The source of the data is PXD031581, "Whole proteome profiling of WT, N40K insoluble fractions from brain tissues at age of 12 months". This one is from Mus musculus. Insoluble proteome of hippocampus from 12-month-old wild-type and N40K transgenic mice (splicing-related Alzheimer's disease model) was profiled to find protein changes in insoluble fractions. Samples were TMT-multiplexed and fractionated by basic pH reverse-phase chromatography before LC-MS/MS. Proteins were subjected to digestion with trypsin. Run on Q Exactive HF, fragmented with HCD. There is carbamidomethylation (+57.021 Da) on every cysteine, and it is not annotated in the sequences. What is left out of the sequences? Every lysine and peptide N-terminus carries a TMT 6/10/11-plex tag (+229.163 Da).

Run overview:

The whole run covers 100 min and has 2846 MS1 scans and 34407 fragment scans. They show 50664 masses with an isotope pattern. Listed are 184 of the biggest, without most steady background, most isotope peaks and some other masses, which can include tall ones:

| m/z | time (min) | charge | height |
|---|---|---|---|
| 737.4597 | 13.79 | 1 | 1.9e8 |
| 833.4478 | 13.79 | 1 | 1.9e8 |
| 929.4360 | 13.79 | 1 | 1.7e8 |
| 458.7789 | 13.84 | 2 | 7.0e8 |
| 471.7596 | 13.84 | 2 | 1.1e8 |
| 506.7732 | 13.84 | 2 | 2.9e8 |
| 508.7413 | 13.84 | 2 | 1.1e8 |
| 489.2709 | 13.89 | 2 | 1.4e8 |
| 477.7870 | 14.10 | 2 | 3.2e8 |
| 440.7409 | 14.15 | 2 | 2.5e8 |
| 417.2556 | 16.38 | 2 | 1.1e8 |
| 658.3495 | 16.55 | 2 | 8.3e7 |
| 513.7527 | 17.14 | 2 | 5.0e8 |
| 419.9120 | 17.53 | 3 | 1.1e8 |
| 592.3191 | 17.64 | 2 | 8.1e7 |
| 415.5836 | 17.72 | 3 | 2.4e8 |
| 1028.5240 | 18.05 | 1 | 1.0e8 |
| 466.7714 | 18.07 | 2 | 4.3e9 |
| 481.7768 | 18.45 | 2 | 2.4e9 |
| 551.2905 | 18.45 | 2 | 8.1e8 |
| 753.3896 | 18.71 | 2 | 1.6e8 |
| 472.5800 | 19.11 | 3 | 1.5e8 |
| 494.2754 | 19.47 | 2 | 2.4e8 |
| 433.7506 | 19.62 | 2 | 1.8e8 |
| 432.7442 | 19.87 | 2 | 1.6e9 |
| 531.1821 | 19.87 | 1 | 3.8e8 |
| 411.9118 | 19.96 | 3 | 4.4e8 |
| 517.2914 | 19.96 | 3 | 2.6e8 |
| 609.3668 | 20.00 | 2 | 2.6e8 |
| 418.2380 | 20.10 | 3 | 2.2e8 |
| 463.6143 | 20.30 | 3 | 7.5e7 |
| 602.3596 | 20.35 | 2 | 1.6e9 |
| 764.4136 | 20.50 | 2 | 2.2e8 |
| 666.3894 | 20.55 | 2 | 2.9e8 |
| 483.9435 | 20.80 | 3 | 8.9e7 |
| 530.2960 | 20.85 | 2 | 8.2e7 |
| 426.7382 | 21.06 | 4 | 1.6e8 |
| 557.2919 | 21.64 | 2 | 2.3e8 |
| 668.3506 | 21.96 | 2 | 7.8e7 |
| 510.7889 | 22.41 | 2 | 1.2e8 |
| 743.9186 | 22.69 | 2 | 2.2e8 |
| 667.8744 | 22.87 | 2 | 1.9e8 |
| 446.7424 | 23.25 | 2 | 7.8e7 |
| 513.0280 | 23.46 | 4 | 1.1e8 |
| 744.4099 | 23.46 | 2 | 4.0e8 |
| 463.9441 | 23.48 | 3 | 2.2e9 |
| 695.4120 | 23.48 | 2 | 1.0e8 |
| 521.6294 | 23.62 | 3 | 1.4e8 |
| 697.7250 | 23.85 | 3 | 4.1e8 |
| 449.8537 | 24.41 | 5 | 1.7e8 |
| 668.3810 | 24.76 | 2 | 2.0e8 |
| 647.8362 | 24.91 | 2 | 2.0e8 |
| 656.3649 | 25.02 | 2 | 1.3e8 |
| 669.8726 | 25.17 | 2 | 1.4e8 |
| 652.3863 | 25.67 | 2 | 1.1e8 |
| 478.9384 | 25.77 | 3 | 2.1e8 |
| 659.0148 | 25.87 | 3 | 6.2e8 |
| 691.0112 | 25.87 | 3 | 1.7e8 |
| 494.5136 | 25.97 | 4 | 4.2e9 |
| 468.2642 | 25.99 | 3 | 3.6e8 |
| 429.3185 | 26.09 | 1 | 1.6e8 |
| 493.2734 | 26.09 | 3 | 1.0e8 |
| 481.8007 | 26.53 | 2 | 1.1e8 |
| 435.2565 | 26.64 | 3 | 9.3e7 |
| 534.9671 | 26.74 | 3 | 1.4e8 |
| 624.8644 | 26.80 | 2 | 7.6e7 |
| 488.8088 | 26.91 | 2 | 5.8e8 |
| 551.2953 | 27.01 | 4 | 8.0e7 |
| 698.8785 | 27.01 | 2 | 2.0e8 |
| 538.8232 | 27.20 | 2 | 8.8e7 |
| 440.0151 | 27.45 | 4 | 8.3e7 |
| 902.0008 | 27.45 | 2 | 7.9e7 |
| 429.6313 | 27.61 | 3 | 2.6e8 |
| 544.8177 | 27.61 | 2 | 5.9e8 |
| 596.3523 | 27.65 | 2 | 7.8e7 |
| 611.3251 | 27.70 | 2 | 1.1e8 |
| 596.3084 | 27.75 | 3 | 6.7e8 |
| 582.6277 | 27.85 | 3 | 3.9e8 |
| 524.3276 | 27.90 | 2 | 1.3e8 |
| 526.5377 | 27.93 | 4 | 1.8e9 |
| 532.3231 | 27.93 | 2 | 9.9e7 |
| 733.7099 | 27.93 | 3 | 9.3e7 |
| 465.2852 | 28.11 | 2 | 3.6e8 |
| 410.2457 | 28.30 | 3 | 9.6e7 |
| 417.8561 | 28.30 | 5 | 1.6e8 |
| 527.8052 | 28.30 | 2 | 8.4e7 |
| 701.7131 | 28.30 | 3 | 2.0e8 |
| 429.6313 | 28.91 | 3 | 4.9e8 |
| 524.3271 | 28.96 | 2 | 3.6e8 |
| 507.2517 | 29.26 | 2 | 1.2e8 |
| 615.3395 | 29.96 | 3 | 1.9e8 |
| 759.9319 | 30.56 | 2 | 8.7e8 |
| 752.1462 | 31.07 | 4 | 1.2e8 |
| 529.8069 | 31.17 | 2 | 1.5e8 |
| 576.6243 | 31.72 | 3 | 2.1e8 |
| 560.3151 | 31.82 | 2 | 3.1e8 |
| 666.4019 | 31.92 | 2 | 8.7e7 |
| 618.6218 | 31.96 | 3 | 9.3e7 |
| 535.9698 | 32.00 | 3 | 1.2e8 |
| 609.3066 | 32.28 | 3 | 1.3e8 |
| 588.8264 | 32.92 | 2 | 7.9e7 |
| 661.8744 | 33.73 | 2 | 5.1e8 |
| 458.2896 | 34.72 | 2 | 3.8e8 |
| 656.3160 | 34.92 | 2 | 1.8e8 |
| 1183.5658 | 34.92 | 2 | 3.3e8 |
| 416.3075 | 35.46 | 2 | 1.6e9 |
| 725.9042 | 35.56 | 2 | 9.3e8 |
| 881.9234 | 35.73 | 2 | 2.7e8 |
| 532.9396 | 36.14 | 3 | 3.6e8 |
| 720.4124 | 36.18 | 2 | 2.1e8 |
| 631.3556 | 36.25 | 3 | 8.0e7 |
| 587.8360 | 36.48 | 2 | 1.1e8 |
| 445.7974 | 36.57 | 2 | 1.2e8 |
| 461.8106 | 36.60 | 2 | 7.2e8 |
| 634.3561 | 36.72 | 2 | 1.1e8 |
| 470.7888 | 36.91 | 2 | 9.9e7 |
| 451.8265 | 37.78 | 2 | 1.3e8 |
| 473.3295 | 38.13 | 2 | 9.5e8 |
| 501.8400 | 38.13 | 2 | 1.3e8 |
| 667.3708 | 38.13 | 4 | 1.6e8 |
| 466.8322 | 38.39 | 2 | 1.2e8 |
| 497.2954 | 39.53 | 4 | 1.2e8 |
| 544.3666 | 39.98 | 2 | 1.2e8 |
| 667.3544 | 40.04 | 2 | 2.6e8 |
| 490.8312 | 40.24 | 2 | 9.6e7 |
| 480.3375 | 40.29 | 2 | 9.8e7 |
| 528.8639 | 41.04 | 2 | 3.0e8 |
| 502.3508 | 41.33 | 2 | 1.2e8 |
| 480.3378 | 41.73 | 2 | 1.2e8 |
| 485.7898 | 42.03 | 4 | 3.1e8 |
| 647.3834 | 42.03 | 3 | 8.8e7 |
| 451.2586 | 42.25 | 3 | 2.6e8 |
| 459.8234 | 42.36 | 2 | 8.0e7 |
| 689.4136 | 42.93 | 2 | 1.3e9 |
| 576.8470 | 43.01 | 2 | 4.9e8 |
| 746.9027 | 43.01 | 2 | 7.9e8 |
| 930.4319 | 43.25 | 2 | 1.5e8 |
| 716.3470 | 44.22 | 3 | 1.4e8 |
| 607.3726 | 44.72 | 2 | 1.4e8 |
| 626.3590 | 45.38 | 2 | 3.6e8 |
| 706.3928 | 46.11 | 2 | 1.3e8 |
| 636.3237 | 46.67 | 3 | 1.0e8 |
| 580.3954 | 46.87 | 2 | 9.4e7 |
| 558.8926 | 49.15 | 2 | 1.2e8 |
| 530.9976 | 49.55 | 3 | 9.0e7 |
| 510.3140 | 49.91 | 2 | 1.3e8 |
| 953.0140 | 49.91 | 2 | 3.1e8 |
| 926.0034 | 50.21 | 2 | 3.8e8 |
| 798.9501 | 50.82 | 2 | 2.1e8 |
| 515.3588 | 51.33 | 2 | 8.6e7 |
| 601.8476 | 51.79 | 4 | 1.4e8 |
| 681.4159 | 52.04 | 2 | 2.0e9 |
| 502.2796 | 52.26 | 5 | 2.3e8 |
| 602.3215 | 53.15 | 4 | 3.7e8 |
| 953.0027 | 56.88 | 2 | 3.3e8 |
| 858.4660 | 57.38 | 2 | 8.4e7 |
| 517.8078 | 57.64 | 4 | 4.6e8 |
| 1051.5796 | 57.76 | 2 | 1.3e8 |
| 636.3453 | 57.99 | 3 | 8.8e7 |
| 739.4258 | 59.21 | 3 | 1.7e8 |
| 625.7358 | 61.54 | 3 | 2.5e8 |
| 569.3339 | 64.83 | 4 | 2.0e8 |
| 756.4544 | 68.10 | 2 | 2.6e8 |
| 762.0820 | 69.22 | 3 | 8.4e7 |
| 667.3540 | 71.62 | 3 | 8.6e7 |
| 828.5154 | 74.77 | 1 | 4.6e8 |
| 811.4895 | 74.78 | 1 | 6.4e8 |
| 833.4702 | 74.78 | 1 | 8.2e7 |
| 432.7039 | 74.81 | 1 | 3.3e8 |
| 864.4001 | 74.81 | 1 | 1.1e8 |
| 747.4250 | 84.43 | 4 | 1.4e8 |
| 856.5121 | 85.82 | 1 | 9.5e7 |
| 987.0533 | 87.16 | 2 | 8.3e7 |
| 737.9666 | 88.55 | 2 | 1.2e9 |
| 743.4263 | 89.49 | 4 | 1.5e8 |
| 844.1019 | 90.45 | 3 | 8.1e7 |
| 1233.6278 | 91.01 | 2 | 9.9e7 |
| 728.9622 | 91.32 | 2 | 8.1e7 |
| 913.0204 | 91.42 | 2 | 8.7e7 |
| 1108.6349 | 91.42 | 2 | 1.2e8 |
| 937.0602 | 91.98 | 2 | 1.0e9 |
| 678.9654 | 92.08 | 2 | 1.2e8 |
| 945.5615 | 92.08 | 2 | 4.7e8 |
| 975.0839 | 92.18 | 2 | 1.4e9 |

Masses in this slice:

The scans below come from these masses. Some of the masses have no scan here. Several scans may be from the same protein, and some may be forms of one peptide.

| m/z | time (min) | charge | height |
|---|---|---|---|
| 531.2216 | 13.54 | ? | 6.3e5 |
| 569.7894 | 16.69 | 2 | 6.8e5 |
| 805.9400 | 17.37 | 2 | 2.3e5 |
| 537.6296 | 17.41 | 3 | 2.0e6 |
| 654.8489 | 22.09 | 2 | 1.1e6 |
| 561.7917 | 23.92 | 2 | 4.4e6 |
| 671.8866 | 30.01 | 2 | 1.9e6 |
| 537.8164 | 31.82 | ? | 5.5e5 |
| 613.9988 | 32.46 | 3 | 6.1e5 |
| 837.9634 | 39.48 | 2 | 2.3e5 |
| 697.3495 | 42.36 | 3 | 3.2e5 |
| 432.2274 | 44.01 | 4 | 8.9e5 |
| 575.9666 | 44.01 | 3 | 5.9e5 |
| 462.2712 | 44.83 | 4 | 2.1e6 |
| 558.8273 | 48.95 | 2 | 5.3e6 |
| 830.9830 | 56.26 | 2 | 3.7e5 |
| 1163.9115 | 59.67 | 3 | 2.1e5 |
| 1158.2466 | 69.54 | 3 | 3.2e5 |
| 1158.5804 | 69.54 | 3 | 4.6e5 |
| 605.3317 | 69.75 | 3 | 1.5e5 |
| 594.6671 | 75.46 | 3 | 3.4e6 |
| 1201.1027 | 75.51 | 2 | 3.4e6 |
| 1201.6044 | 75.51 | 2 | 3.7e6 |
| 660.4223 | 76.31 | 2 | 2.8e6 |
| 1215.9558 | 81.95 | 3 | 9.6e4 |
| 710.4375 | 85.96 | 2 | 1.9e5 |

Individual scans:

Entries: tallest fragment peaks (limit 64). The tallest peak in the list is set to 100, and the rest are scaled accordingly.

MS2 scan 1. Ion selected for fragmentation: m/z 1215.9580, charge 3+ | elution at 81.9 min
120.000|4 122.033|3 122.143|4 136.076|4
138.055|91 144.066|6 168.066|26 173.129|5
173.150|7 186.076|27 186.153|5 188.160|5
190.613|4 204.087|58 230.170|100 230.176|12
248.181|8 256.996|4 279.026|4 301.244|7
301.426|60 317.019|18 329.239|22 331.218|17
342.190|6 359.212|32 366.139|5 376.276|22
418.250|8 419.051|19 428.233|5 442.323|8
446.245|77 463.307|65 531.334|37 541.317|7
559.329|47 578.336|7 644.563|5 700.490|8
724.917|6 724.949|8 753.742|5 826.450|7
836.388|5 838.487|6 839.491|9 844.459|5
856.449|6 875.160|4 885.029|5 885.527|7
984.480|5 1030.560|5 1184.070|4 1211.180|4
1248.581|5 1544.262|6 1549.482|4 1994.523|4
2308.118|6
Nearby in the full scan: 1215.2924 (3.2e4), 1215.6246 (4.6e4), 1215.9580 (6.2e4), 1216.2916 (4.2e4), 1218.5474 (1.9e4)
Potential peptides:
  ESLPSTVSANSLYEPEGERQESSVFLDSK selected as M+2 [fairly confident, 85%]
Source protein: Arf-GAP with coiled-coil, ANK repeat and PH domain-containing protein (Acap2, A0A338P6P6)
Annotation: 136.076 = immonium Y; 230.170 = cleaved tag; 331.218 = a1+; 359.212 = b1+; 376.276 = y1+; 418.250 = a2+; 428.233 = b2-H2O+; 446.245 = b2+; 463.307 = y2+; 531.334 = a3+; 541.317 = b3-H2O+; 559.329 = b3+; 578.336 = y3+; 826.450 = b6-H2O+; 838.487 = y5+; 839.491 = y5+ isotope; 844.459 = b6+; 1030.560 = b8+

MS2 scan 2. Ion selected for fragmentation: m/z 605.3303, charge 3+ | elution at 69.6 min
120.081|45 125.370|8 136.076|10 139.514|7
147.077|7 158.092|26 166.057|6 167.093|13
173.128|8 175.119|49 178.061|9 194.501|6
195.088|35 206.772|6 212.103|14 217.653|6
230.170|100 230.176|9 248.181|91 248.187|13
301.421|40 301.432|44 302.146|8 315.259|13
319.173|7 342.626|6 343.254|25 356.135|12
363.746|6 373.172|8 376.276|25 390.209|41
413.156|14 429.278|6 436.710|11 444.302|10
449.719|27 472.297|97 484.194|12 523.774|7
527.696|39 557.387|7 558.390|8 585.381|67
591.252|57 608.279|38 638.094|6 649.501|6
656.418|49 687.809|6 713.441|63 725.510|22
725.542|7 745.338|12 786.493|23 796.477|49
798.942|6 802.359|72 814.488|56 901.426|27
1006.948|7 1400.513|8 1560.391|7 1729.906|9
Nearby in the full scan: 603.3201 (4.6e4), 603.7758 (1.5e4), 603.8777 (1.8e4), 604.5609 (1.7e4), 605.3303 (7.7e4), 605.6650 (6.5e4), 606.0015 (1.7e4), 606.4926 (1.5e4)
Potential peptides:
  LEIAGTVVGHW[+31.9898]AGSR [fairly confident, 90%]
Source protein: Constitutive coactivator of PPAR-gamma-like protein 1 (FAM120A, Q6A0A9)
Annotation: 158.092 = y1-NH3+; 167.093 = internal-GH-CO; 175.119 = y1+; 195.088 = internal-GH; 230.170 = cleaved tag; 302.146 = y3-NH3+; 315.259 = a1+; 319.173 = y3+; 343.254 = b1+; 356.135 = internal-HW[+31.9898]; 373.172 = y6++; 390.209 = y4+; 413.156 = internal-GHW[+31.9898]; 444.302 = a2+; 472.297 = b2+; 484.194 = internal-GHW[+31.9898]A; 557.387 = a3+; 585.381 = b3+; 591.252 = y5-NH3+; 608.279 = y5+; 656.418 = b4+; 713.441 = b5+; 745.338 = y6+; 786.493 = a6+; 796.477 = b6-H2O+; 802.359 = y7+; 814.488 = b6+; 901.426 = y8+

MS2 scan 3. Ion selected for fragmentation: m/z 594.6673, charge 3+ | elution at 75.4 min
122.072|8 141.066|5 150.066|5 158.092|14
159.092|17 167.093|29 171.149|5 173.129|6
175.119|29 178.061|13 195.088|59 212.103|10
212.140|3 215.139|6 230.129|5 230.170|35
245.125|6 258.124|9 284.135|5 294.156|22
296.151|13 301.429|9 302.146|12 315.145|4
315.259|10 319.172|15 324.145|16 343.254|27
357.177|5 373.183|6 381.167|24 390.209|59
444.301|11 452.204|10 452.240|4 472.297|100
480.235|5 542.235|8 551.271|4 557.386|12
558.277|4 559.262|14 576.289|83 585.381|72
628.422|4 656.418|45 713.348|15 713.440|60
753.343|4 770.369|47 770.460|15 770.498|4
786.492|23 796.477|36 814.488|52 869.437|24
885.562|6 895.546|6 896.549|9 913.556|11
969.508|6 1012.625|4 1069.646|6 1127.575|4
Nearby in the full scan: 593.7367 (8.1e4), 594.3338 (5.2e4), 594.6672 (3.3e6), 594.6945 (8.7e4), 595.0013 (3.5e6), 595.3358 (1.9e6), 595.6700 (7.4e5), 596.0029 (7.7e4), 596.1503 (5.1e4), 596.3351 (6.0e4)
Relative to scan 2, this peptide measures about 31.99 Da lighter. Recurring here: that scan's b2+, b3+, b4+, b5+, b6+, y1+, y3+ and y4+. Shifted by that mass, divided by the ion's charge: scan 2's y5+ to 576.289, y6+ to 713.348, y6++ to 357.177, y7+ to 770.369, y8+ to 869.437.
Potential peptides:
  LEIAGTVVGHWAGSR [confident, 99%]
Source protein: Constitutive coactivator of PPAR-gamma-like protein 1 (FAM120A, Q6A0A9)
Annotation: 158.092 = y1-NH3+; 159.092 = immonium W; 167.093 = internal-GH-CO; 175.119 = y1+; 195.088 = internal-GH; 230.129 = internal-WA-CO; 230.170 = cleaved tag; 245.125 = y2-NH3+; 258.124 = internal-WA; 294.156 = internal-VGH; 296.151 = internal-HW-CO; 302.146 = y3-NH3+; 315.145 = internal-WAG; 315.259 = a1+; 319.172 = y3+; 324.145 = internal-HW; 343.254 = b1+; 357.177 = y6++; 373.183 = y4-NH3+; 381.167 = internal-GHW; 390.209 = y4+; 444.301 = a2+; 452.204 = internal-GHWA; 472.297 = b2+; 480.235 = internal-VGHW; 557.386 = a3+; 558.277 = y5-H2O+; 559.262 = y5-NH3+; 576.289 = y5+; 585.381 = b3+; 628.422 = a4+; 656.418 = b4+; 713.348 = y6+; 713.440 = b5+; 753.343 = y7-NH3+; 770.369 = y7+; 786.492 = a6+; 796.477 = b6-H2O+; 814.488 = b6+; 869.437 = y8+; 885.562 = a7+; 895.546 = b7-H2O+; 913.556 = b7+; 1012.625 = b8+; 1069.646 = b9+

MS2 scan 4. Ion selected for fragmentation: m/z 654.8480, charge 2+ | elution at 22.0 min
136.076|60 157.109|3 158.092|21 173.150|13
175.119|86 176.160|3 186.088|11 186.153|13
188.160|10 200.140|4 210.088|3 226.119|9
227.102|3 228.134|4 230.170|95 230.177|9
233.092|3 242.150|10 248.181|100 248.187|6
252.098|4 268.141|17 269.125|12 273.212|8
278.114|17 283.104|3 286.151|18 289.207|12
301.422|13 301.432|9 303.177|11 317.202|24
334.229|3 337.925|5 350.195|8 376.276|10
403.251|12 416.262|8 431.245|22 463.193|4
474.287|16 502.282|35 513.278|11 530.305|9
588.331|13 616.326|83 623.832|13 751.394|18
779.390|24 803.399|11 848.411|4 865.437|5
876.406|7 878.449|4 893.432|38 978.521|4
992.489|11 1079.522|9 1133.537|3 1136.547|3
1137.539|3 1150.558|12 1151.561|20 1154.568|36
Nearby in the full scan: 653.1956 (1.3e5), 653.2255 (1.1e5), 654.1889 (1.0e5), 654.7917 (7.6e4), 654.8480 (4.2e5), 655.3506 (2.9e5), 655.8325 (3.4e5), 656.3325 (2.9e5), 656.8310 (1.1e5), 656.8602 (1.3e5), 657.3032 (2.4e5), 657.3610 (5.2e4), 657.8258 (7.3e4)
Potential peptides:
  SNANYNLQR [confident, 99%]
Source protein: Spectrin beta chain (Sptbn4, Q8VIE5)
Annotation: 136.076 = immonium Y; 157.109 = y1-H2O+; 158.092 = y1-NH3+; 175.119 = y1+; 186.088 = internal-NA; 200.140 = internal-NL-CO; 228.134 = internal-NL; 230.170 = cleaved tag; 242.150 = internal-LQ; 278.114 = internal-NY; 286.151 = y2-NH3+; 289.207 = a1+; 303.177 = y2+; 317.202 = b1+; 403.251 = a2+; 416.262 = y3+; 431.245 = b2+; 463.193 = internal-NANY; 474.287 = a3+; 502.282 = b3+; 513.278 = y4-NH3+; 530.305 = y4+; 588.331 = a4+; 616.326 = b4+; 751.394 = a5+; 779.390 = b5+; 865.437 = a6+; 876.406 = b6-NH3+; 878.449 = y7+; 893.432 = b6+; 992.489 = y8+

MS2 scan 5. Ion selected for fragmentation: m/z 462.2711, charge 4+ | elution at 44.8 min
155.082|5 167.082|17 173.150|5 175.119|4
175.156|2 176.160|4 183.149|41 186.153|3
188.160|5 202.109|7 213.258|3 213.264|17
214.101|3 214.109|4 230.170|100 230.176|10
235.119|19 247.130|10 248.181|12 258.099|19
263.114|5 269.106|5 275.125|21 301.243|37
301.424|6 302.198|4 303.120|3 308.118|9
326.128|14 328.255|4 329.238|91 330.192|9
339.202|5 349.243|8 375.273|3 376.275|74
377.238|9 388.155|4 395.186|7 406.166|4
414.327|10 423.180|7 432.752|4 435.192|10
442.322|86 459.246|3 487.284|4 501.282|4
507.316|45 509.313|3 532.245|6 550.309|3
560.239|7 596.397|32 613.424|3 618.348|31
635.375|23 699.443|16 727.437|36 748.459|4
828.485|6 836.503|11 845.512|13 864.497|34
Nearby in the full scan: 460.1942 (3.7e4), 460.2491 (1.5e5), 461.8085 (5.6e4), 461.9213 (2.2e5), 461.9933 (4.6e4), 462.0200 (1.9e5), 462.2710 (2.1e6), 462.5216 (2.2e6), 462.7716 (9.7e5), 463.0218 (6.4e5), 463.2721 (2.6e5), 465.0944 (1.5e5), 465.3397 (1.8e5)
Potential peptides:
  VLPGMHHPIQMK [confident, 99%]
Source protein: CUGBP Elav-like family member 1 (Celf1, P28659)
Annotation: 155.082 = internal-PG; 230.170 = cleaved tag; 235.119 = internal-HP; 247.130 = internal-HH-CO; 269.106 = internal-MH; 275.125 = internal-HH; 301.243 = a1+; 326.128 = internal-GMH; 329.238 = b1+; 339.202 = internal-PIQ; 376.275 = y1+; 406.166 = internal-MHH; 414.327 = a2+; 423.180 = internal-PGMH; 432.752 = b6++; 442.322 = b2+; 501.282 = b7++; 507.316 = y2+; 560.239 = internal-PGMHH; 596.397 = b4+; 618.348 = y3-NH3+; 635.375 = y3+; 699.443 = a5+; 727.437 = b5+; 748.459 = y4+; 828.485 = y5-NH3+; 836.503 = a6+; 845.512 = y5+; 864.497 = b6+

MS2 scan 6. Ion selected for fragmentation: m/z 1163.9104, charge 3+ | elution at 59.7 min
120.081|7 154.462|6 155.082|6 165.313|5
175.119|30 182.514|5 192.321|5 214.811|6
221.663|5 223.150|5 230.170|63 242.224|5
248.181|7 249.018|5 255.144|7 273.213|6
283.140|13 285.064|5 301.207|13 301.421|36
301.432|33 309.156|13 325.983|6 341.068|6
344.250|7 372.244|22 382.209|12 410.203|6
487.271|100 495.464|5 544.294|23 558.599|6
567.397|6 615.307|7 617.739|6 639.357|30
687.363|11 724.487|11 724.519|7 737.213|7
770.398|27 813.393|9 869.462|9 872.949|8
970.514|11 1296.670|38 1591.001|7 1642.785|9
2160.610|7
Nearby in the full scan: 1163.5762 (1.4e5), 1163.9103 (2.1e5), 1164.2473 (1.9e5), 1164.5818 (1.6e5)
Potential peptides:
  AADGPGDRFIIGESQAGEQPTQTVM[+15.9949]PGQVMR selected as M+1 [tentative, 40%]
  AADGPGDRFIIGESQAGEQP[+15.9949]TQTVMPGQVMR selected as M+1 [doubtful, 5%]
  AADGPGDRFIIGESQAGEQPTQTVMP[+15.9949]GQVMR selected as M+1 [doubtful, 5%]
These differ only in where the modification sits.
Source protein: Gephyrin (Gphn, Q8BUV3), if the peptide is right
Annotation (top candidate): 120.081 = immonium F; 175.119 = y1+; 230.170 = cleaved tag; 273.213 = a1+; 283.140 = internal-PGQ; 301.207 = b1+; 344.250 = a2+; 372.244 = b2+; 382.209 = internal-PGQV; 487.271 = b3+; 544.294 = b4+; 687.363 = y6+; 770.398 = y7-CH4SO+; 813.393 = b7+; 869.462 = y8-CH4SO+; 970.514 = y9-CH4SO+; 1296.670 = y12-CH4SO+

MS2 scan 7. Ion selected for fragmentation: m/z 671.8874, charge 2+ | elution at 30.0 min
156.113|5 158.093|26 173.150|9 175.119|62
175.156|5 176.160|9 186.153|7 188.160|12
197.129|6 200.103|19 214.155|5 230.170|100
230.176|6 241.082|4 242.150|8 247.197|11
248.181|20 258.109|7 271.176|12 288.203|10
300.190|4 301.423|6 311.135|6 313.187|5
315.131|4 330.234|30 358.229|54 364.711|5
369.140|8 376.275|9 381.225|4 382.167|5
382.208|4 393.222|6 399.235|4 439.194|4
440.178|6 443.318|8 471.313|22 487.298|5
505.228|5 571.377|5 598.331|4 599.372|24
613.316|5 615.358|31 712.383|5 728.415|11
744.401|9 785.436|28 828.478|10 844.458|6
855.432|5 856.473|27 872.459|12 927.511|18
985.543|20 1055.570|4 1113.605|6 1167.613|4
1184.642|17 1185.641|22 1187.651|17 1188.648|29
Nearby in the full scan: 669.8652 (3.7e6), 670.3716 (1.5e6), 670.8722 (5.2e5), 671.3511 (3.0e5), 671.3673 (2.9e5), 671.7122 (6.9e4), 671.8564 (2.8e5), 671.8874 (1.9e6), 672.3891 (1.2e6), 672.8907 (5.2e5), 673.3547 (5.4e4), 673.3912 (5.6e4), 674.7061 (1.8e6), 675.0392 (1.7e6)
Potential peptides:
  QLQEGAAQLR [confident, 99%]
Source protein: Spectrin beta chain (Sptbn4, Q8VIE5)
Annotation: 158.093 = y1-NH3+; 175.119 = y1+; 200.103 = internal-AQ; 214.155 = internal-LQ-CO; 230.170 = cleaved tag; 242.150 = internal-LQ; 258.109 = internal-QE; 271.176 = y2-NH3+; 288.203 = y2+; 313.187 = internal-AQL; 315.131 = internal-QEG; 330.234 = a1+; 358.229 = b1+; 399.235 = y3-NH3+; 443.318 = a2+; 471.313 = b2+; 487.298 = y4+; 571.377 = a3+; 598.331 = y6-NH3+; 599.372 = b3+; 615.358 = y6+; 728.415 = b4+; 744.401 = y7+; 785.436 = b5+; 828.478 = a6+; 855.432 = y8-NH3+; 856.473 = b6+; 872.459 = y8+; 927.511 = b7+; 985.543 = y9+; 1055.570 = b8+

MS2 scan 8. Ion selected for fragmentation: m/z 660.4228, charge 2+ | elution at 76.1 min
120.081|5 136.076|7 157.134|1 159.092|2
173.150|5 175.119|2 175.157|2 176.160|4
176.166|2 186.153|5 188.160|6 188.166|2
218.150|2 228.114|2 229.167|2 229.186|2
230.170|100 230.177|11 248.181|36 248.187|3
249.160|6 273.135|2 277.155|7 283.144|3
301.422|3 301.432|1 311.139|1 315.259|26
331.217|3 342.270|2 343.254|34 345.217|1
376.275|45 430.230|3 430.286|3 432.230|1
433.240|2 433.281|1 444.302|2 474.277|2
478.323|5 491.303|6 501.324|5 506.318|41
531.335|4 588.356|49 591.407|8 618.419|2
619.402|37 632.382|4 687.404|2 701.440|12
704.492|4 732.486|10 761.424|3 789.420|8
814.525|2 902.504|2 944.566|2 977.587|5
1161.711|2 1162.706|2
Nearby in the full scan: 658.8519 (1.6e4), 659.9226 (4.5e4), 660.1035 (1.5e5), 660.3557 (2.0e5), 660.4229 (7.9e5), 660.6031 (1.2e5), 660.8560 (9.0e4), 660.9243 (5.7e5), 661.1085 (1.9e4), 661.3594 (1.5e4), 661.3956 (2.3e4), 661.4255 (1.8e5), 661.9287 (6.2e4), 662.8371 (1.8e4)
Potential peptides:
  IYLLPDK [confident, 99%]
Source protein: Synaptotagmin-7 (Syt7, Q9R0N7)
Annotation: 136.076 = immonium Y; 230.170 = cleaved tag; 249.160 = internal-YL-CO; 277.155 = internal-YL; 315.259 = a1+; 343.254 = b1+; 376.275 = y1+; 474.277 = y2-NH3+; 478.323 = a2+; 491.303 = y2+; 506.318 = b2+; 588.356 = y3+; 591.407 = a3+; 619.402 = b3+; 701.440 = y4+; 704.492 = a4+; 732.486 = b4+; 814.525 = y5+; 944.566 = b6+; 977.587 = y6+

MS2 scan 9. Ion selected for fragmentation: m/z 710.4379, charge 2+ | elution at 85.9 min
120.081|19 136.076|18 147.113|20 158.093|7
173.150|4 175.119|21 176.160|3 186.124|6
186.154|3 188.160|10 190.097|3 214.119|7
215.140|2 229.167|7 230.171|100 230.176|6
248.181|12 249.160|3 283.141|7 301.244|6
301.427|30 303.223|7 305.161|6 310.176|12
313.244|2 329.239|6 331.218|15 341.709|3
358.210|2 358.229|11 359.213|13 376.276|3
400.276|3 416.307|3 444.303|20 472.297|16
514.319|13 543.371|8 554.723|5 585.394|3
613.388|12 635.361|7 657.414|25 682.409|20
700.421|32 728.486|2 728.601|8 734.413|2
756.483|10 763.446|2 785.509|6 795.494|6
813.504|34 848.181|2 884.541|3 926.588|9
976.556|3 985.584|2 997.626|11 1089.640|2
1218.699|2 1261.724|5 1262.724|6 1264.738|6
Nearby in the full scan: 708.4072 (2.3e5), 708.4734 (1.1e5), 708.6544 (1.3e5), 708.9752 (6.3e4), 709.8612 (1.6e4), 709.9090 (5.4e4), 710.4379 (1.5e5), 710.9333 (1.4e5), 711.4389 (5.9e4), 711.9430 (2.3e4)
Potential peptides:
  TIVNVQTLFR [fairly confident, 90%]
Source protein: Potassium channel subfamily T member 2 (Kcnt2, D3Z649)
Annotation: 120.081 = immonium F; 158.093 = y1-NH3+; 175.119 = y1+; 230.171 = cleaved tag; 303.223 = a1+; 305.161 = y2-NH3+; 331.218 = b1+; 416.307 = a2+; 444.303 = b2+; 543.371 = b3+; 657.414 = b4+; 728.486 = a5+; 756.483 = b5+; 763.446 = y6+; 884.541 = b6+; 976.556 = y8+; 985.584 = b7+; 1089.640 = y9+

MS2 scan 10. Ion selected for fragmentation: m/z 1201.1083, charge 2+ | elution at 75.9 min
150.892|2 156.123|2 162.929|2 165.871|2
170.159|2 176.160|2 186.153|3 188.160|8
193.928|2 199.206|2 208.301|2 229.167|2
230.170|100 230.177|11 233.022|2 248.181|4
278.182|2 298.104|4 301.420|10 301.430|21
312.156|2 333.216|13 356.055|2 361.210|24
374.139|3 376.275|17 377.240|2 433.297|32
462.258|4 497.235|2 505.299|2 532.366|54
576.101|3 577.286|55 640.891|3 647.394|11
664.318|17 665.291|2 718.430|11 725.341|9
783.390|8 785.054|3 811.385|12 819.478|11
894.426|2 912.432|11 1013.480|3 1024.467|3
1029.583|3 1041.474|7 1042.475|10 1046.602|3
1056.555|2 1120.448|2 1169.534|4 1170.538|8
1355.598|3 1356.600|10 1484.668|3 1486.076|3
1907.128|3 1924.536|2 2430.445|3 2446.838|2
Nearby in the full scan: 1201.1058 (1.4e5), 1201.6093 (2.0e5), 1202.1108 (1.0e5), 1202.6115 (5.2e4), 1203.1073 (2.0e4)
Potential peptides:
  MTDSFTEQADQVTADVGK [confident, 99%]
Source protein: Dihydropteridine reductase (Qdpr, Q8BVI4)
Annotation: 230.170 = cleaved tag; 333.216 = a1+; 361.210 = b1+; 376.275 = y1+; 433.297 = y2+; 462.258 = b2+; 532.366 = y3+; 577.286 = b3+; 647.394 = y4+; 664.318 = b4+; 718.430 = y5+; 783.390 = a5+; 811.385 = b5+; 819.478 = y6+; 894.426 = b6-H2O+; 912.432 = b6+; 1013.480 = a7+; 1029.583 = y8-NH3+; 1041.474 = b7+; 1046.602 = y8+; 1169.534 = b8+; 1355.598 = b10+

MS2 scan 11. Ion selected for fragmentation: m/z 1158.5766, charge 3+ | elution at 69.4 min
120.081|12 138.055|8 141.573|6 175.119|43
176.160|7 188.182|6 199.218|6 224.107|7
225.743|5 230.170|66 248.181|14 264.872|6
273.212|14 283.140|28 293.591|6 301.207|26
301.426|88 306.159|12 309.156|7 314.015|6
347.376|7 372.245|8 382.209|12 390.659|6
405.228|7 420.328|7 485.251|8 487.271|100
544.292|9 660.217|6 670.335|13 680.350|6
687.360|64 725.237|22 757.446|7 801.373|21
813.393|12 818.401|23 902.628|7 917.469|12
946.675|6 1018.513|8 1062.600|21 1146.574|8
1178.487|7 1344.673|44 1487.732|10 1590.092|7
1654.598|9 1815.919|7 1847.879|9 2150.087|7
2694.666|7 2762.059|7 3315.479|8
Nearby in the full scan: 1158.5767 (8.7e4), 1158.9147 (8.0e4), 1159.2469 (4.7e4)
Potential peptides:
  AADGPGDRFIIGESQAGEQPTQTVMPGQVMR selected as M+1 [leaning, 70%]
  AADGPGDRFIIGESQ[+0.9840]AGEQPTQTVMPGQVMR [doubtful, 20%]
  AADGPGDRFIIGESQAGEQ[+0.9840]PTQTVMPGQVMR [doubtful, 10%]
The 1 Da shift has two readings: isotope or deamidation.
Source protein: Gephyrin (Gphn, Q8BUV3)
Annotation (top candidate): 120.081 = immonium F; 175.119 = y1+; 230.170 = cleaved tag; 273.212 = a1+; 283.140 = internal-PGQ; 301.207 = b1+; 306.159 = y2+; 372.245 = b2+; 382.209 = internal-PGQV; 405.228 = y3+; 485.251 = b8++; 487.271 = b3+; 544.292 = b4+; 670.335 = y6-NH3+; 680.350 = b6-H2O+; 687.360 = y6+; 801.373 = y7-NH3+; 813.393 = b7+; 818.401 = y7+; 917.469 = y8+; 1018.513 = y9+; 1146.574 = y10+; 1344.673 = y12+

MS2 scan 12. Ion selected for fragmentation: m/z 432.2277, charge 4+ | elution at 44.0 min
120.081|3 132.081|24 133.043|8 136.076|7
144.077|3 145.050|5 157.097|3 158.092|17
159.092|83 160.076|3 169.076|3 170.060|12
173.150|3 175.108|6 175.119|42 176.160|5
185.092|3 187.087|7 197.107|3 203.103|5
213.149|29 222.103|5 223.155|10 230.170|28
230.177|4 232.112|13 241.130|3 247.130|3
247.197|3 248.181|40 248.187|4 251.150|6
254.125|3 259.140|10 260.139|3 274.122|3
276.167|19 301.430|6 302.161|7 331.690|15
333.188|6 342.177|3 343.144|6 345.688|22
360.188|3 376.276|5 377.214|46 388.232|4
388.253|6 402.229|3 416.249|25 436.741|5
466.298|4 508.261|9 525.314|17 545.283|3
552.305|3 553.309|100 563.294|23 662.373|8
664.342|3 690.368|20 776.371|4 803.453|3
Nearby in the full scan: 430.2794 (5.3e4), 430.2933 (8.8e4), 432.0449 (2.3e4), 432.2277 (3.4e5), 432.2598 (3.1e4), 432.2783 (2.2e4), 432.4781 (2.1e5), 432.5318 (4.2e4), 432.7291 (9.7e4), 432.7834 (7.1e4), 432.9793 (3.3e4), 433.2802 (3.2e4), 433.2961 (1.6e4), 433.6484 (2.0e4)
Potential peptides:
  WHHICVTWTTR [confident, 99%]
Source protein: Neuronal pentraxin-1 (Nptx1, Q62443)
Annotation: 133.043 = immonium C(cam); 158.092 = y1-NH3+; 159.092 = immonium W; 175.108 = internal-TT-CO; 175.119 = y1+; 185.092 = internal-TT-H2O; 203.103 = internal-TT; 223.155 = internal-HI-CO; 230.170 = cleaved tag; 251.150 = internal-HI; 259.140 = y2-NH3+; 274.122 = internal-IC; 276.167 = y2+; 345.688 = b3++; 360.188 = y3-NH3+; 377.214 = y3+; 388.253 = a1+; 402.229 = b4++; 416.249 = b1+; 525.314 = a2+; 545.283 = y4-H2O+; 553.309 = b2+; 563.294 = y4+; 662.373 = a3+; 664.342 = y5+; 690.368 = b3+; 803.453 = b4+

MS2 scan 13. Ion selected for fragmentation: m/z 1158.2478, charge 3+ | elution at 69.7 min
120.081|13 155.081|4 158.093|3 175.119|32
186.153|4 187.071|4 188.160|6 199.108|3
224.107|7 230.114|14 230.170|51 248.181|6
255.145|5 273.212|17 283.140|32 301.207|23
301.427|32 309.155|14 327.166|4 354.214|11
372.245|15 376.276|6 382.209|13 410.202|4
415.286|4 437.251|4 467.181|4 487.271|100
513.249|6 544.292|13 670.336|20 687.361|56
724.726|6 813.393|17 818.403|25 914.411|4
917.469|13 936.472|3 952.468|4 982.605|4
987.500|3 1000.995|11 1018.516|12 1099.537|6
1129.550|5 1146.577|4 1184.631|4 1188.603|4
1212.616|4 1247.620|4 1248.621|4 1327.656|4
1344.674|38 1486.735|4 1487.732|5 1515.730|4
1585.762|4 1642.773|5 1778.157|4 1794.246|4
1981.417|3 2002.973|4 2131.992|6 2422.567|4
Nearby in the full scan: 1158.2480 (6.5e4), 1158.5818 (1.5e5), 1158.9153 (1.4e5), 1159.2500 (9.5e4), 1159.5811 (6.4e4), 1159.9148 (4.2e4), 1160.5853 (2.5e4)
Potential peptides:
  AADGPGDRFIIGESQAGEQPTQTVMPGQVMR [confident, 99%]
Source protein: Gephyrin (Gphn, Q8BUV3)
Annotation: 120.081 = immonium F; 155.081 = internal-GP; 158.093 = y1-NH3+; 175.119 = y1+; 187.071 = internal-AD; 199.108 = internal-PT; 230.114 = internal-TQ; 230.170 = cleaved tag; 273.212 = a1+; 283.140 = internal-PGQ; 301.207 = b1+; 309.155 = internal-QPT-H2O; 327.166 = internal-QPT; 372.245 = b2+; 382.209 = internal-PGQV; 487.271 = b3+; 513.249 = internal-PGQVM; 544.292 = b4+; 670.336 = y6-NH3+; 687.361 = y6+; 813.393 = b7+; 818.403 = y7+; 917.469 = y8+; 936.472 = b17++; 952.468 = b8-NH3+; 1000.995 = b18++; 1018.516 = y9+; 1099.537 = b9-NH3+; 1129.550 = y10-NH3+; 1146.577 = y10+; 1212.616 = b10-NH3+; 1247.620 = y11+; 1248.621 = y11+ isotope; 1327.656 = y12-NH3+; 1344.674 = y12+

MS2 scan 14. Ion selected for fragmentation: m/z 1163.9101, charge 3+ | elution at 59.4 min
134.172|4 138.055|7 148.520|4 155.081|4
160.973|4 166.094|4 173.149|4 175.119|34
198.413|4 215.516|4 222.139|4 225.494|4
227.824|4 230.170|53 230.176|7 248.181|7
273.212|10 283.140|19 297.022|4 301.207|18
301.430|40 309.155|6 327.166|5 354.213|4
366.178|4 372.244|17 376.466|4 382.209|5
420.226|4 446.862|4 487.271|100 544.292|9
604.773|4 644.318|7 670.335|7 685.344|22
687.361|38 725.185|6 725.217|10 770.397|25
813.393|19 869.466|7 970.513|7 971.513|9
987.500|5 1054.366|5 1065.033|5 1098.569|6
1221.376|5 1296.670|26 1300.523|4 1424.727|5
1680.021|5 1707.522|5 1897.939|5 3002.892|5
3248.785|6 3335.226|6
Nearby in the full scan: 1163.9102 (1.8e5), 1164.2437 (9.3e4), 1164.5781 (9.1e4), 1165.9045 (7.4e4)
Potential peptides:
  AADGPGDRFIIGESQAGEQPTQTVM[+15.9949]PGQVMR selected as M+1 [leaning, 65%]
  AADGPGDRFIIGESQAGEQP[+15.9949]TQTVMPGQVMR selected as M+1 [doubtful, 20%]
These differ only in where the modification sits.
Source protein: Gephyrin (Gphn, Q8BUV3)
Annotation (top candidate): 175.119 = y1+; 230.170 = cleaved tag; 273.212 = a1+; 283.140 = internal-PGQ; 301.207 = b1+; 309.155 = internal-QPT-H2O; 327.166 = internal-QPT; 372.244 = b2+; 382.209 = internal-PGQV; 487.271 = b3+; 544.292 = b4+; 670.335 = y6-NH3+; 687.361 = y6+; 770.397 = y7-CH4SO+; 813.393 = b7+; 869.466 = y8-CH4SO+; 970.513 = y9-CH4SO+; 971.513 = y9-CH4SO+ isotope; 1065.033 = b19++; 1098.569 = y10-CH4SO+; 1296.670 = y12-CH4SO+; 1424.727 = y13-CH4SO+

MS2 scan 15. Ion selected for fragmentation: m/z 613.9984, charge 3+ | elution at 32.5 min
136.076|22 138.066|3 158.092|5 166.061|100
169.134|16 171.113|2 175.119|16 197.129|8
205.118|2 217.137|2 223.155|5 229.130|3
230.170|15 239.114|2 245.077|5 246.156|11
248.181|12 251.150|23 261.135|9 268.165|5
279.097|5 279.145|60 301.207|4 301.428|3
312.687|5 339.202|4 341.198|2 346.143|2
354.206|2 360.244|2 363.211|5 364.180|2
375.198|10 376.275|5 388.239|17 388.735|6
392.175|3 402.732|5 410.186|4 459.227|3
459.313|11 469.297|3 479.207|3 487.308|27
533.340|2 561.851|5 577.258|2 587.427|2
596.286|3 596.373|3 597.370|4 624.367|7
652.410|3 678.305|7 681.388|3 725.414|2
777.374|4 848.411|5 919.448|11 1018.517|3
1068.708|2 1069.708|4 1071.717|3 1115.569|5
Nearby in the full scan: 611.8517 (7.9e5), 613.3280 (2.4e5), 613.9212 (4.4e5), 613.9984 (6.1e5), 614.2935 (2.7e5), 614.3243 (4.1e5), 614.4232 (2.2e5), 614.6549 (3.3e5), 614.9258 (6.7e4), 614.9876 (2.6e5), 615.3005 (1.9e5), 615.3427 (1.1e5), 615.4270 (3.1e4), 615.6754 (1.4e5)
Potential peptides:
  ASVHTPVAAVTSDEAR [confident, 99%]
Source protein: Arf-GAP with coiled-coil, ANK repeat and PH domain-containing protein (Acap2, A0A338P6P6)
Annotation: 158.092 = y1-NH3+; 175.119 = y1+; 229.130 = y2-NH3+; 230.170 = cleaved tag; 246.156 = y2+; 268.165 = internal-PVA; 301.207 = b1+; 312.687 = b4++; 339.202 = internal-PVAA; 354.206 = b5-H2O++; 360.244 = a2+; 363.211 = b5++; 375.198 = y3+; 388.239 = b2+; 402.732 = b6-H2O++; 459.313 = a3+; 469.297 = b3-H2O+; 487.308 = b3+; 577.258 = y5+; 596.373 = a4+; 624.367 = b4+; 678.305 = y6+; 725.414 = b5+; 777.374 = y7+; 848.411 = y8+; 919.448 = y9+; 1018.517 = y10+; 1115.569 = y11+

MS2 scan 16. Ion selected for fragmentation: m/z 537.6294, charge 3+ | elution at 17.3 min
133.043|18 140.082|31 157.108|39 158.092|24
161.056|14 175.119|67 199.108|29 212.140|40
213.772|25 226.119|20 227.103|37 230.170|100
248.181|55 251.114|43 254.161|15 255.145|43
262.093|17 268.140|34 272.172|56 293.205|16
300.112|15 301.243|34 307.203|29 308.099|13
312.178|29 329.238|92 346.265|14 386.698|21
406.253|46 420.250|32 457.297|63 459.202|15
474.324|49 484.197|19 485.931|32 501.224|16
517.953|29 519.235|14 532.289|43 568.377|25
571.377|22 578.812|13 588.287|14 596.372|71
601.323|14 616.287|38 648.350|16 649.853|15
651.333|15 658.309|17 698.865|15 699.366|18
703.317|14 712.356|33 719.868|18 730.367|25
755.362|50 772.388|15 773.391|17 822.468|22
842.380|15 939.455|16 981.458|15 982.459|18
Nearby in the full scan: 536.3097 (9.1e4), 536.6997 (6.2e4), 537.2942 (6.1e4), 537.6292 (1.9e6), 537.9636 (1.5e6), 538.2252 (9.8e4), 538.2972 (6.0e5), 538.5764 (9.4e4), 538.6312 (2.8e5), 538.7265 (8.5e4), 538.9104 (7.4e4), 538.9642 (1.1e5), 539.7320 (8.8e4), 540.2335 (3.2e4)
Potential peptides:
  VQRPEPSCRPR [confident, 99%]
Source protein: Microtubule-associated protein 6 (Map6, Q7TSJ2)
Annotation: 133.043 = immonium C(cam); 157.108 = y1-H2O+; 158.092 = y1-NH3+; 175.119 = y1+; 230.170 = cleaved tag; 254.161 = y2-H2O+; 255.145 = y2-NH3+; 272.172 = y2+; 301.243 = a1+; 307.203 = b3++; 329.238 = b1+; 386.698 = y6++; 420.250 = b5++; 457.297 = b2+; 501.224 = internal-PSCR; 596.372 = b3-NH3+; 658.309 = y5-NH3+; 755.362 = y6-NH3+; 772.388 = y6+; 822.468 = b5-NH3+; 981.458 = y8-NH3+; 982.459 = y8-NH3+ isotope

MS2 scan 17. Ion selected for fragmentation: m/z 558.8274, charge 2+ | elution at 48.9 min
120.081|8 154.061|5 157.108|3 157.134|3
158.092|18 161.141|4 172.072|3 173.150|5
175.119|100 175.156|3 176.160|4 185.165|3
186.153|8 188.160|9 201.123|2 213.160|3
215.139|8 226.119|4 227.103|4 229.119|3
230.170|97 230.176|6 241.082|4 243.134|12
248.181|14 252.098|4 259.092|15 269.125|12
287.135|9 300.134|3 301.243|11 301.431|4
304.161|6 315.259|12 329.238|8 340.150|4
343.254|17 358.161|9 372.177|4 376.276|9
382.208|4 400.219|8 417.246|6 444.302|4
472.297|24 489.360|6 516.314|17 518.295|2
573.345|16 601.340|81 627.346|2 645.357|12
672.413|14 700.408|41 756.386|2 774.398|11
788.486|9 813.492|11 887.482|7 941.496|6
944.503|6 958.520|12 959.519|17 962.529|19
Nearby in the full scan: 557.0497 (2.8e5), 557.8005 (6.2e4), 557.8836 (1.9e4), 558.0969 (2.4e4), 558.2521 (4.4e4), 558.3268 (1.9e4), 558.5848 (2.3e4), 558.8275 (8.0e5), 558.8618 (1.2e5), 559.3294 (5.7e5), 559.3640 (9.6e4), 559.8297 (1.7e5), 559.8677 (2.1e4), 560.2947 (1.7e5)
Potential peptides:
  LEEVLER [fairly confident, 90%]
  LEEVIER [doubtful, 5%]
The I/L forms fit the peaks equally well.
Source protein: Spectrin beta chain (Sptbn4, Q8VIE5) (or a close relative)
Annotation (top candidate): 157.108 = y1-H2O+; 158.092 = y1-NH3+; 175.119 = y1+; 185.165 = internal-VL-CO; 201.123 = internal-EV-CO; 213.160 = internal-VL; 215.139 = internal-LE-CO; 229.119 = internal-EV; 230.170 = cleaved tag; 241.082 = internal-EE-H2O; 243.134 = internal-LE; 259.092 = internal-EE; 287.135 = y2-NH3+; 304.161 = y2+; 315.259 = a1+; 340.150 = internal-EEV-H2O; 343.254 = b1+; 358.161 = internal-EEV; 400.219 = y3-NH3+; 417.246 = y3+; 444.302 = a2+; 472.297 = b2+; 516.314 = y4+; 573.345 = a3+; 601.340 = b3+; 627.346 = y5-H2O+; 645.357 = y5+; 672.413 = a4+; 700.408 = b4+; 756.386 = y6-H2O+; 774.398 = y6+; 813.492 = b5+

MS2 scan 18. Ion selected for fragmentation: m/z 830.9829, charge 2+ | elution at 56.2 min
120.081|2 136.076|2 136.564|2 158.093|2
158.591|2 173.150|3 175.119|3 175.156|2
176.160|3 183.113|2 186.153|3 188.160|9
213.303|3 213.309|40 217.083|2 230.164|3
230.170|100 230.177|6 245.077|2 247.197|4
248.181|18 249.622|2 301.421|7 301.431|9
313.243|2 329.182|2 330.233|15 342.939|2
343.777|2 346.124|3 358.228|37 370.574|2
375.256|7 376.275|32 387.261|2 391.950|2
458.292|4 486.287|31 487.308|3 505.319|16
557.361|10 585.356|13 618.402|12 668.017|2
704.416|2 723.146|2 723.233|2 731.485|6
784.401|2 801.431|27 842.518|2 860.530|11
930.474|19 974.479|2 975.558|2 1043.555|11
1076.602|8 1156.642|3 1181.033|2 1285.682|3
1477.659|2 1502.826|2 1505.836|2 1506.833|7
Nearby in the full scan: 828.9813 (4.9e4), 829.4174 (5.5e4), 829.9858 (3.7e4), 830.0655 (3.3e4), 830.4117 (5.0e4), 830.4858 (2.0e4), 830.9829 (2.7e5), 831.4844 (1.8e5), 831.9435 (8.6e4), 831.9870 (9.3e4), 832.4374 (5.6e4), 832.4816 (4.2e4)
Potential peptides:
  QQVTDELLEK [confident, 99%]
Source protein: F-box/LRR-repeat protein 17 (Fbxl17, Q9QZN1)
Annotation: 217.083 = internal-TD; 230.170 = cleaved tag; 245.077 = internal-DE; 329.182 = internal-QVT; 330.233 = a1+; 346.124 = internal-TDE; 358.228 = b1+; 376.275 = y1+; 458.292 = a2+; 486.287 = b2+; 487.308 = y2-H2O+; 505.319 = y2+; 557.361 = a3+; 585.356 = b3+; 618.402 = y3+; 731.485 = y4+; 784.401 = b5-NH3+; 801.431 = b5+; 842.518 = y5-H2O+; 860.530 = y5+; 930.474 = b6+; 975.558 = y6+; 1043.555 = b7+; 1076.602 = y7+; 1156.642 = b8+; 1285.682 = b9+

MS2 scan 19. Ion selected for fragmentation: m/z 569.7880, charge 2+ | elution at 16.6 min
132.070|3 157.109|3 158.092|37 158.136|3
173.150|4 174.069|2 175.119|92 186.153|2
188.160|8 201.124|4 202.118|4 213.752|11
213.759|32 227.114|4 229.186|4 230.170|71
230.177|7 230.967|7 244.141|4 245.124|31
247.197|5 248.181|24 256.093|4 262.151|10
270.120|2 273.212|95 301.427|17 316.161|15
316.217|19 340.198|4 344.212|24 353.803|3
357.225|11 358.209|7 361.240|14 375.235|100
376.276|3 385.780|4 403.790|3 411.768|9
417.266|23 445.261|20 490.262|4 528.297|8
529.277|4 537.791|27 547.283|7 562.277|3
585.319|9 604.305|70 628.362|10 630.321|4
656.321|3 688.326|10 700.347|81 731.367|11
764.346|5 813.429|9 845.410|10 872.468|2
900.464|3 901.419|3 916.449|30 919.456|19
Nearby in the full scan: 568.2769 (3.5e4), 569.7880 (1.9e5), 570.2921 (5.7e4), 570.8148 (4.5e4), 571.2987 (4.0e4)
Potential peptides:
  NTM[+15.9949]GDLSR [fairly confident, 90%]
Source protein: Neuronal pentraxin-1 (Nptx1, Q62443)
Annotation: 157.109 = y1-H2O+; 158.092 = y1-NH3+; 175.119 = y1+; 230.170 = cleaved tag; 244.141 = y2-H2O+; 245.124 = y2-NH3+; 262.151 = y2+; 316.217 = a1+; 344.212 = b1+; 357.225 = y3-H2O+; 358.209 = y3-NH3+; 375.235 = y3+; 417.266 = a2+; 445.261 = b2+; 490.262 = y4+; 528.297 = b3-CH4SO+; 529.277 = y5-H2O+; 537.791 = precursor-CH4SO++; 547.283 = y5+; 585.319 = b4-CH4SO+; 630.321 = y6-CH4SO+; 700.347 = b5-CH4SO+; 731.367 = y7-CH4SO+; 764.346 = b5+; 813.429 = b6-CH4SO+; 900.464 = b7-CH4SO+

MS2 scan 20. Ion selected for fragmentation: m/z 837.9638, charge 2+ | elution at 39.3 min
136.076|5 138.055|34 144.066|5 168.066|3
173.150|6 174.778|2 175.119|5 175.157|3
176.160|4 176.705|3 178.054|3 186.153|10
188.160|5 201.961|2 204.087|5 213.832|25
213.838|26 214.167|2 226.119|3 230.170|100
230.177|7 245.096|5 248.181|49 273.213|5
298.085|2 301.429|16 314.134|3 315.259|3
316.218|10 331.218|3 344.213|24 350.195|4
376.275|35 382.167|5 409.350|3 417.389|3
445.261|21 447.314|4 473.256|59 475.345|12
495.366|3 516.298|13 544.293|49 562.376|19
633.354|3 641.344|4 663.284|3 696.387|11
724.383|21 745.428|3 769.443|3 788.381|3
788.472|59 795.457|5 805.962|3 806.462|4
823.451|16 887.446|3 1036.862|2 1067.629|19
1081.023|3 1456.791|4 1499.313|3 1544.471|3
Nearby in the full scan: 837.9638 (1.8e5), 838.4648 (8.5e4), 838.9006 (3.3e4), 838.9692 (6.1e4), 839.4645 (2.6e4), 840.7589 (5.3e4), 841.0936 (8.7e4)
Potential peptides:
  NEAPM[+15.9949]VPESVK [confident, 99%]
Source protein: Microtubule-associated protein 6 (Map6, Q7TSJ2)
Annotation: 230.170 = cleaved tag; 314.134 = internal-PES; 316.218 = a1+; 344.213 = b1+; 376.275 = y1+; 445.261 = a2+; 473.256 = b2+; 475.345 = y2+; 516.298 = a3+; 544.293 = b3+; 562.376 = y3+; 641.344 = b4+; 724.383 = b5-CH4SO+; 788.381 = b5+; 788.472 = y5+; 805.962 = precursor-CH4SO++; 806.462 = precursor-CH4SO++ isotope; 823.451 = b6-CH4SO+; 887.446 = b6+; 1067.629 = y8-CH4SO+

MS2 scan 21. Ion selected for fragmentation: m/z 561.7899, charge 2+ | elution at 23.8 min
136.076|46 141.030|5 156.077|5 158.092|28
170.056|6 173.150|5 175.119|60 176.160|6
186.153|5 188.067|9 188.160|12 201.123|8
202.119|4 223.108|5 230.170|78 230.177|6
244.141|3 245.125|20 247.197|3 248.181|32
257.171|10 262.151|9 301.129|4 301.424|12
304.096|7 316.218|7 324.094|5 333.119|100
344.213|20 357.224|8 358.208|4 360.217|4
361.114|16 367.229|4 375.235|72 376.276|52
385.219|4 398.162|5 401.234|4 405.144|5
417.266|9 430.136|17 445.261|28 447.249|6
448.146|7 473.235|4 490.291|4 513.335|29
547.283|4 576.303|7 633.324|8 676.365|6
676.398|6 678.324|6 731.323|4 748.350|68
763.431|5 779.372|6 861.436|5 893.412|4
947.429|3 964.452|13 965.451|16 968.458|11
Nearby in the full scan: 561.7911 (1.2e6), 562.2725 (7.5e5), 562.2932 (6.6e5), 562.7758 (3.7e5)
Relative to scan 19, the neutral mass is about 16.00 Da lighter. Shared peaks include scan 19's b1+, b2+, y1+, y2+, y3+ and y5+. Shifted by that mass: scan 19's b5+ to 748.350.
Potential peptides:
  NTMGDLSR [fairly confident, 90%]
Source protein: Neuronal pentraxin-1 (Nptx1, Q62443)
Annotation: 158.092 = y1-NH3+; 175.119 = y1+; 230.170 = cleaved tag; 244.141 = y2-H2O+; 245.125 = y2-NH3+; 262.151 = y2+; 304.096 = internal-MGD; 316.218 = a1+; 344.213 = b1+; 357.224 = y3-H2O+; 358.208 = y3-NH3+; 375.235 = y3+; 405.144 = internal-TMGD; 417.266 = a2+; 445.261 = b2+; 473.235 = y4-NH3+; 547.283 = y5+; 576.303 = b3+; 633.324 = b4+; 678.324 = y6+; 731.323 = b5-NH3+; 748.350 = b5+; 779.372 = y7+; 861.436 = b6+

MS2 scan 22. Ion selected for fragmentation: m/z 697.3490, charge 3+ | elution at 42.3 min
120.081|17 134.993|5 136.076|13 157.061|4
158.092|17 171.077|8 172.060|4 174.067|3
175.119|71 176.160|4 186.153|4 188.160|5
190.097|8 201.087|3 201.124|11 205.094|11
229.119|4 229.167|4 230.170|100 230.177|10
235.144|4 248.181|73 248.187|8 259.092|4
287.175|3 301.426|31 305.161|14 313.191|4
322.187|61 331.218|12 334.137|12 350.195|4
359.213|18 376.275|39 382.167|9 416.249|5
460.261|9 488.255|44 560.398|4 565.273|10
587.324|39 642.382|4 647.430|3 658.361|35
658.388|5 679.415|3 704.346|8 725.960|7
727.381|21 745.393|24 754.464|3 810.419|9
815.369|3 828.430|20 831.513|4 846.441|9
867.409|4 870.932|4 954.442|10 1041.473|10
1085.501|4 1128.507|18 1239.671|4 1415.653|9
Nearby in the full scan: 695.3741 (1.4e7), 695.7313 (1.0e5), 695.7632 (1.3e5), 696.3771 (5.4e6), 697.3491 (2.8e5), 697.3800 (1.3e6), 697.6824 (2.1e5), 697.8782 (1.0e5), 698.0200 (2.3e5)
Potential peptides:
  EEVASTVSSSYRNEFR [confident, 99%]
Source protein: Microtubule-associated protein 6 (Map6, Q7TSJ2)
Annotation: 120.081 = immonium F; 136.076 = immonium Y; 158.092 = y1-NH3+; 175.119 = y1+; 201.124 = internal-TV; 229.119 = internal-EV; 230.170 = cleaved tag; 305.161 = y2-NH3+; 322.187 = y2+; 331.218 = a1+; 359.213 = b1+; 460.261 = a2+; 488.255 = b2+; 565.273 = y4+; 587.324 = b3+; 658.361 = b4+; 704.346 = y5-NH3+; 727.381 = b5-H2O+; 745.393 = b5+; 828.430 = b6-H2O+; 846.441 = b6+; 867.409 = y6-NH3+; 954.442 = y7-NH3+; 1041.473 = y8-NH3+; 1128.507 = y9-NH3+; 1415.653 = y12-NH3+

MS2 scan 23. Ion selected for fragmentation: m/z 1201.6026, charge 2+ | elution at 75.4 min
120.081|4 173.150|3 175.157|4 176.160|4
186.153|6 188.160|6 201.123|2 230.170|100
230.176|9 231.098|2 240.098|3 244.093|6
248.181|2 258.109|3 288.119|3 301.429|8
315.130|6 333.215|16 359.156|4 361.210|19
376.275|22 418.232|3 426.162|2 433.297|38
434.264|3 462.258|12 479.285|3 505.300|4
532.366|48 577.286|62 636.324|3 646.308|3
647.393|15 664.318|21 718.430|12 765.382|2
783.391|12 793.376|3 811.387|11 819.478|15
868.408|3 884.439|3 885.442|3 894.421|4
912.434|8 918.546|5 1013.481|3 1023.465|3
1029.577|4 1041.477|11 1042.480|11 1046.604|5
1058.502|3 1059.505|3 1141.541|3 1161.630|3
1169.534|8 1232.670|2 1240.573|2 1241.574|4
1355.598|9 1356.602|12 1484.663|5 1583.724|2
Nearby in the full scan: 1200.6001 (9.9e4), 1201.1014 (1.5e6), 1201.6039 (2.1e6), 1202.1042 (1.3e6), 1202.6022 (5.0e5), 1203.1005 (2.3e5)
Potential peptides:
  MTDSFTEQADQVTADVGK selected as M+1 [fairly confident, 90%]
Source protein: Dihydropteridine reductase (Qdpr, Q8BVI4)
Annotation: 120.081 = immonium F; 201.123 = internal-VT; 230.170 = cleaved tag; 231.098 = internal-TE; 240.098 = internal-EQ-H2O; 244.093 = internal-DQ; 258.109 = internal-EQ; 288.119 = internal-TAD; 315.130 = internal-QAD; 333.215 = a1+; 359.156 = internal-TEQ; 361.210 = b1+; 376.275 = y1+; 433.297 = y2+; 434.264 = a2+; 462.258 = b2+; 532.366 = y3+; 577.286 = b3+; 636.324 = a4+; 646.308 = b4-H2O+; 647.393 = y4+; 664.318 = b4+; 718.430 = y5+; 783.391 = a5+; 793.376 = b5-H2O+; 811.387 = b5+; 819.478 = y6+; 884.439 = a6+; 885.442 = a6+ isotope; 894.421 = b6-H2O+; 912.434 = b6+; 918.546 = y7+; 1013.481 = a7+; 1023.465 = b7-H2O+; 1029.577 = y8-NH3+; 1041.477 = b7+; 1042.480 = b7+ isotope; 1046.604 = y8+; 1141.541 = a8+; 1161.630 = y9+; 1169.534 = b8+; 1232.670 = y10+; 1240.573 = b9+; 1241.574 = b9+ isotope; 1355.598 = b10+; 1356.602 = b10+ isotope

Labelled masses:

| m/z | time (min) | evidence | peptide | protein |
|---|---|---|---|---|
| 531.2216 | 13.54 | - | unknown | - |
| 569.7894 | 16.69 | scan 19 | NTM[+15.9949]GDLSR | Nptx1 |
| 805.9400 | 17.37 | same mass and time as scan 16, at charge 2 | VQRPEPSCRPR | Map6 |
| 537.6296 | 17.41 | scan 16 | VQRPEPSCRPR | Map6 |
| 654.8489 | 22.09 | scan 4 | SNANYNLQR | Sptbn4 |
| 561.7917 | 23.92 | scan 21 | NTMGDLSR | Nptx1 |
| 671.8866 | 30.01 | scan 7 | QLQEGAAQLR | Sptbn4 |
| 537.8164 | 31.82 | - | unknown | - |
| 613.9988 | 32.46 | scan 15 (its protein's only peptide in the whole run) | ASVHTPVAAVTSDEAR | Acap2 (rests on one peptide) |
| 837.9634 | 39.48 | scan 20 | NEAPM[+15.9949]VPESVK | Map6 |
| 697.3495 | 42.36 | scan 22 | EEVASTVSSSYRNEFR | Map6 |
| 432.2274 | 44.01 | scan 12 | WHHICVTWTTR | Nptx1 |
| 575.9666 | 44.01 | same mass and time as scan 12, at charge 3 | WHHICVTWTTR | Nptx1 |
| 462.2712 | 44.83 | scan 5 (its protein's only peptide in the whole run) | VLPGMHHPIQMK | Celf1 (rests on one peptide) |
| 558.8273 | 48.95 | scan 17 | LEEVLER | Sptbn4 (or a close relative) |
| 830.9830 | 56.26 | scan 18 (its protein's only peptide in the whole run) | QQVTDELLEK | Fbxl17 (rests on one peptide) |
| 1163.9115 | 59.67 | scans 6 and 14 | AADGPGDRFIIGESQAGEQPTQTVM[+15.9949]PGQVMR selected as M+1 (site uncertain) | Gphn |
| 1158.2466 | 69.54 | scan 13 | AADGPGDRFIIGESQAGEQPTQTVMPGQVMR | Gphn |
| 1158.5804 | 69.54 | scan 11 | AADGPGDRFIIGESQAGEQPTQTVMPGQVMR selected as M+1 (uncertain) | Gphn |
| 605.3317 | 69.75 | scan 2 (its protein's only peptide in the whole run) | LEIAGTVVGHW[+31.9898]AGSR | FAM120A (rests on one peptide) |
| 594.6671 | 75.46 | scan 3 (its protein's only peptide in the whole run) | LEIAGTVVGHWAGSR | FAM120A (rests on one peptide) |
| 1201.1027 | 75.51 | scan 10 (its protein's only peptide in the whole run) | MTDSFTEQADQVTADVGK | Qdpr (rests on one peptide) |
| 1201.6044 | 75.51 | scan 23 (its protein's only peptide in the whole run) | MTDSFTEQADQVTADVGK selected as M+1 | Qdpr (rests on one peptide) |
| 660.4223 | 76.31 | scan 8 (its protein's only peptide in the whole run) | IYLLPDK | Syt7 (rests on one peptide) |
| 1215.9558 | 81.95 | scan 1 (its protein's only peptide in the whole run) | ESLPSTVSANSLYEPEGERQESSVFLDSK selected as M+2 | Acap2 (rests on one peptide) |
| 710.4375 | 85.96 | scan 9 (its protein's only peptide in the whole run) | TIVNVQTLFR | Kcnt2 (rests on one peptide) |

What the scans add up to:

- Scans 1 and 15: 2 peptides of Arf-GAP with coiled-coil, ANK repeat and PH domain-containing protein (Acap2, A0A338P6P6). These scans cover residues 544-559 and 601-629 of its 805 residues.
- Scans 4, 7 and 17: 3 peptides of Spectrin beta chain (Sptbn4, Q8VIE5). These scans cover residues 236-244, 1567-1573 and 1889-1898 of its 2561 residues. 1 of the peptides could also come from a close relative.
- Scans 12, 19 and 21: 2 peptides of Neuronal pentraxin-1 (Nptx1, Q62443). These scans cover residues 116-123 and 312-322 of its 432 residues.
- Scans 16, 20 and 22: 3 peptides of Microtubule-associated protein 6 (Map6, Q7TSJ2). These scans cover residues 128-138, 420-435 and 751-761 of its 906 residues.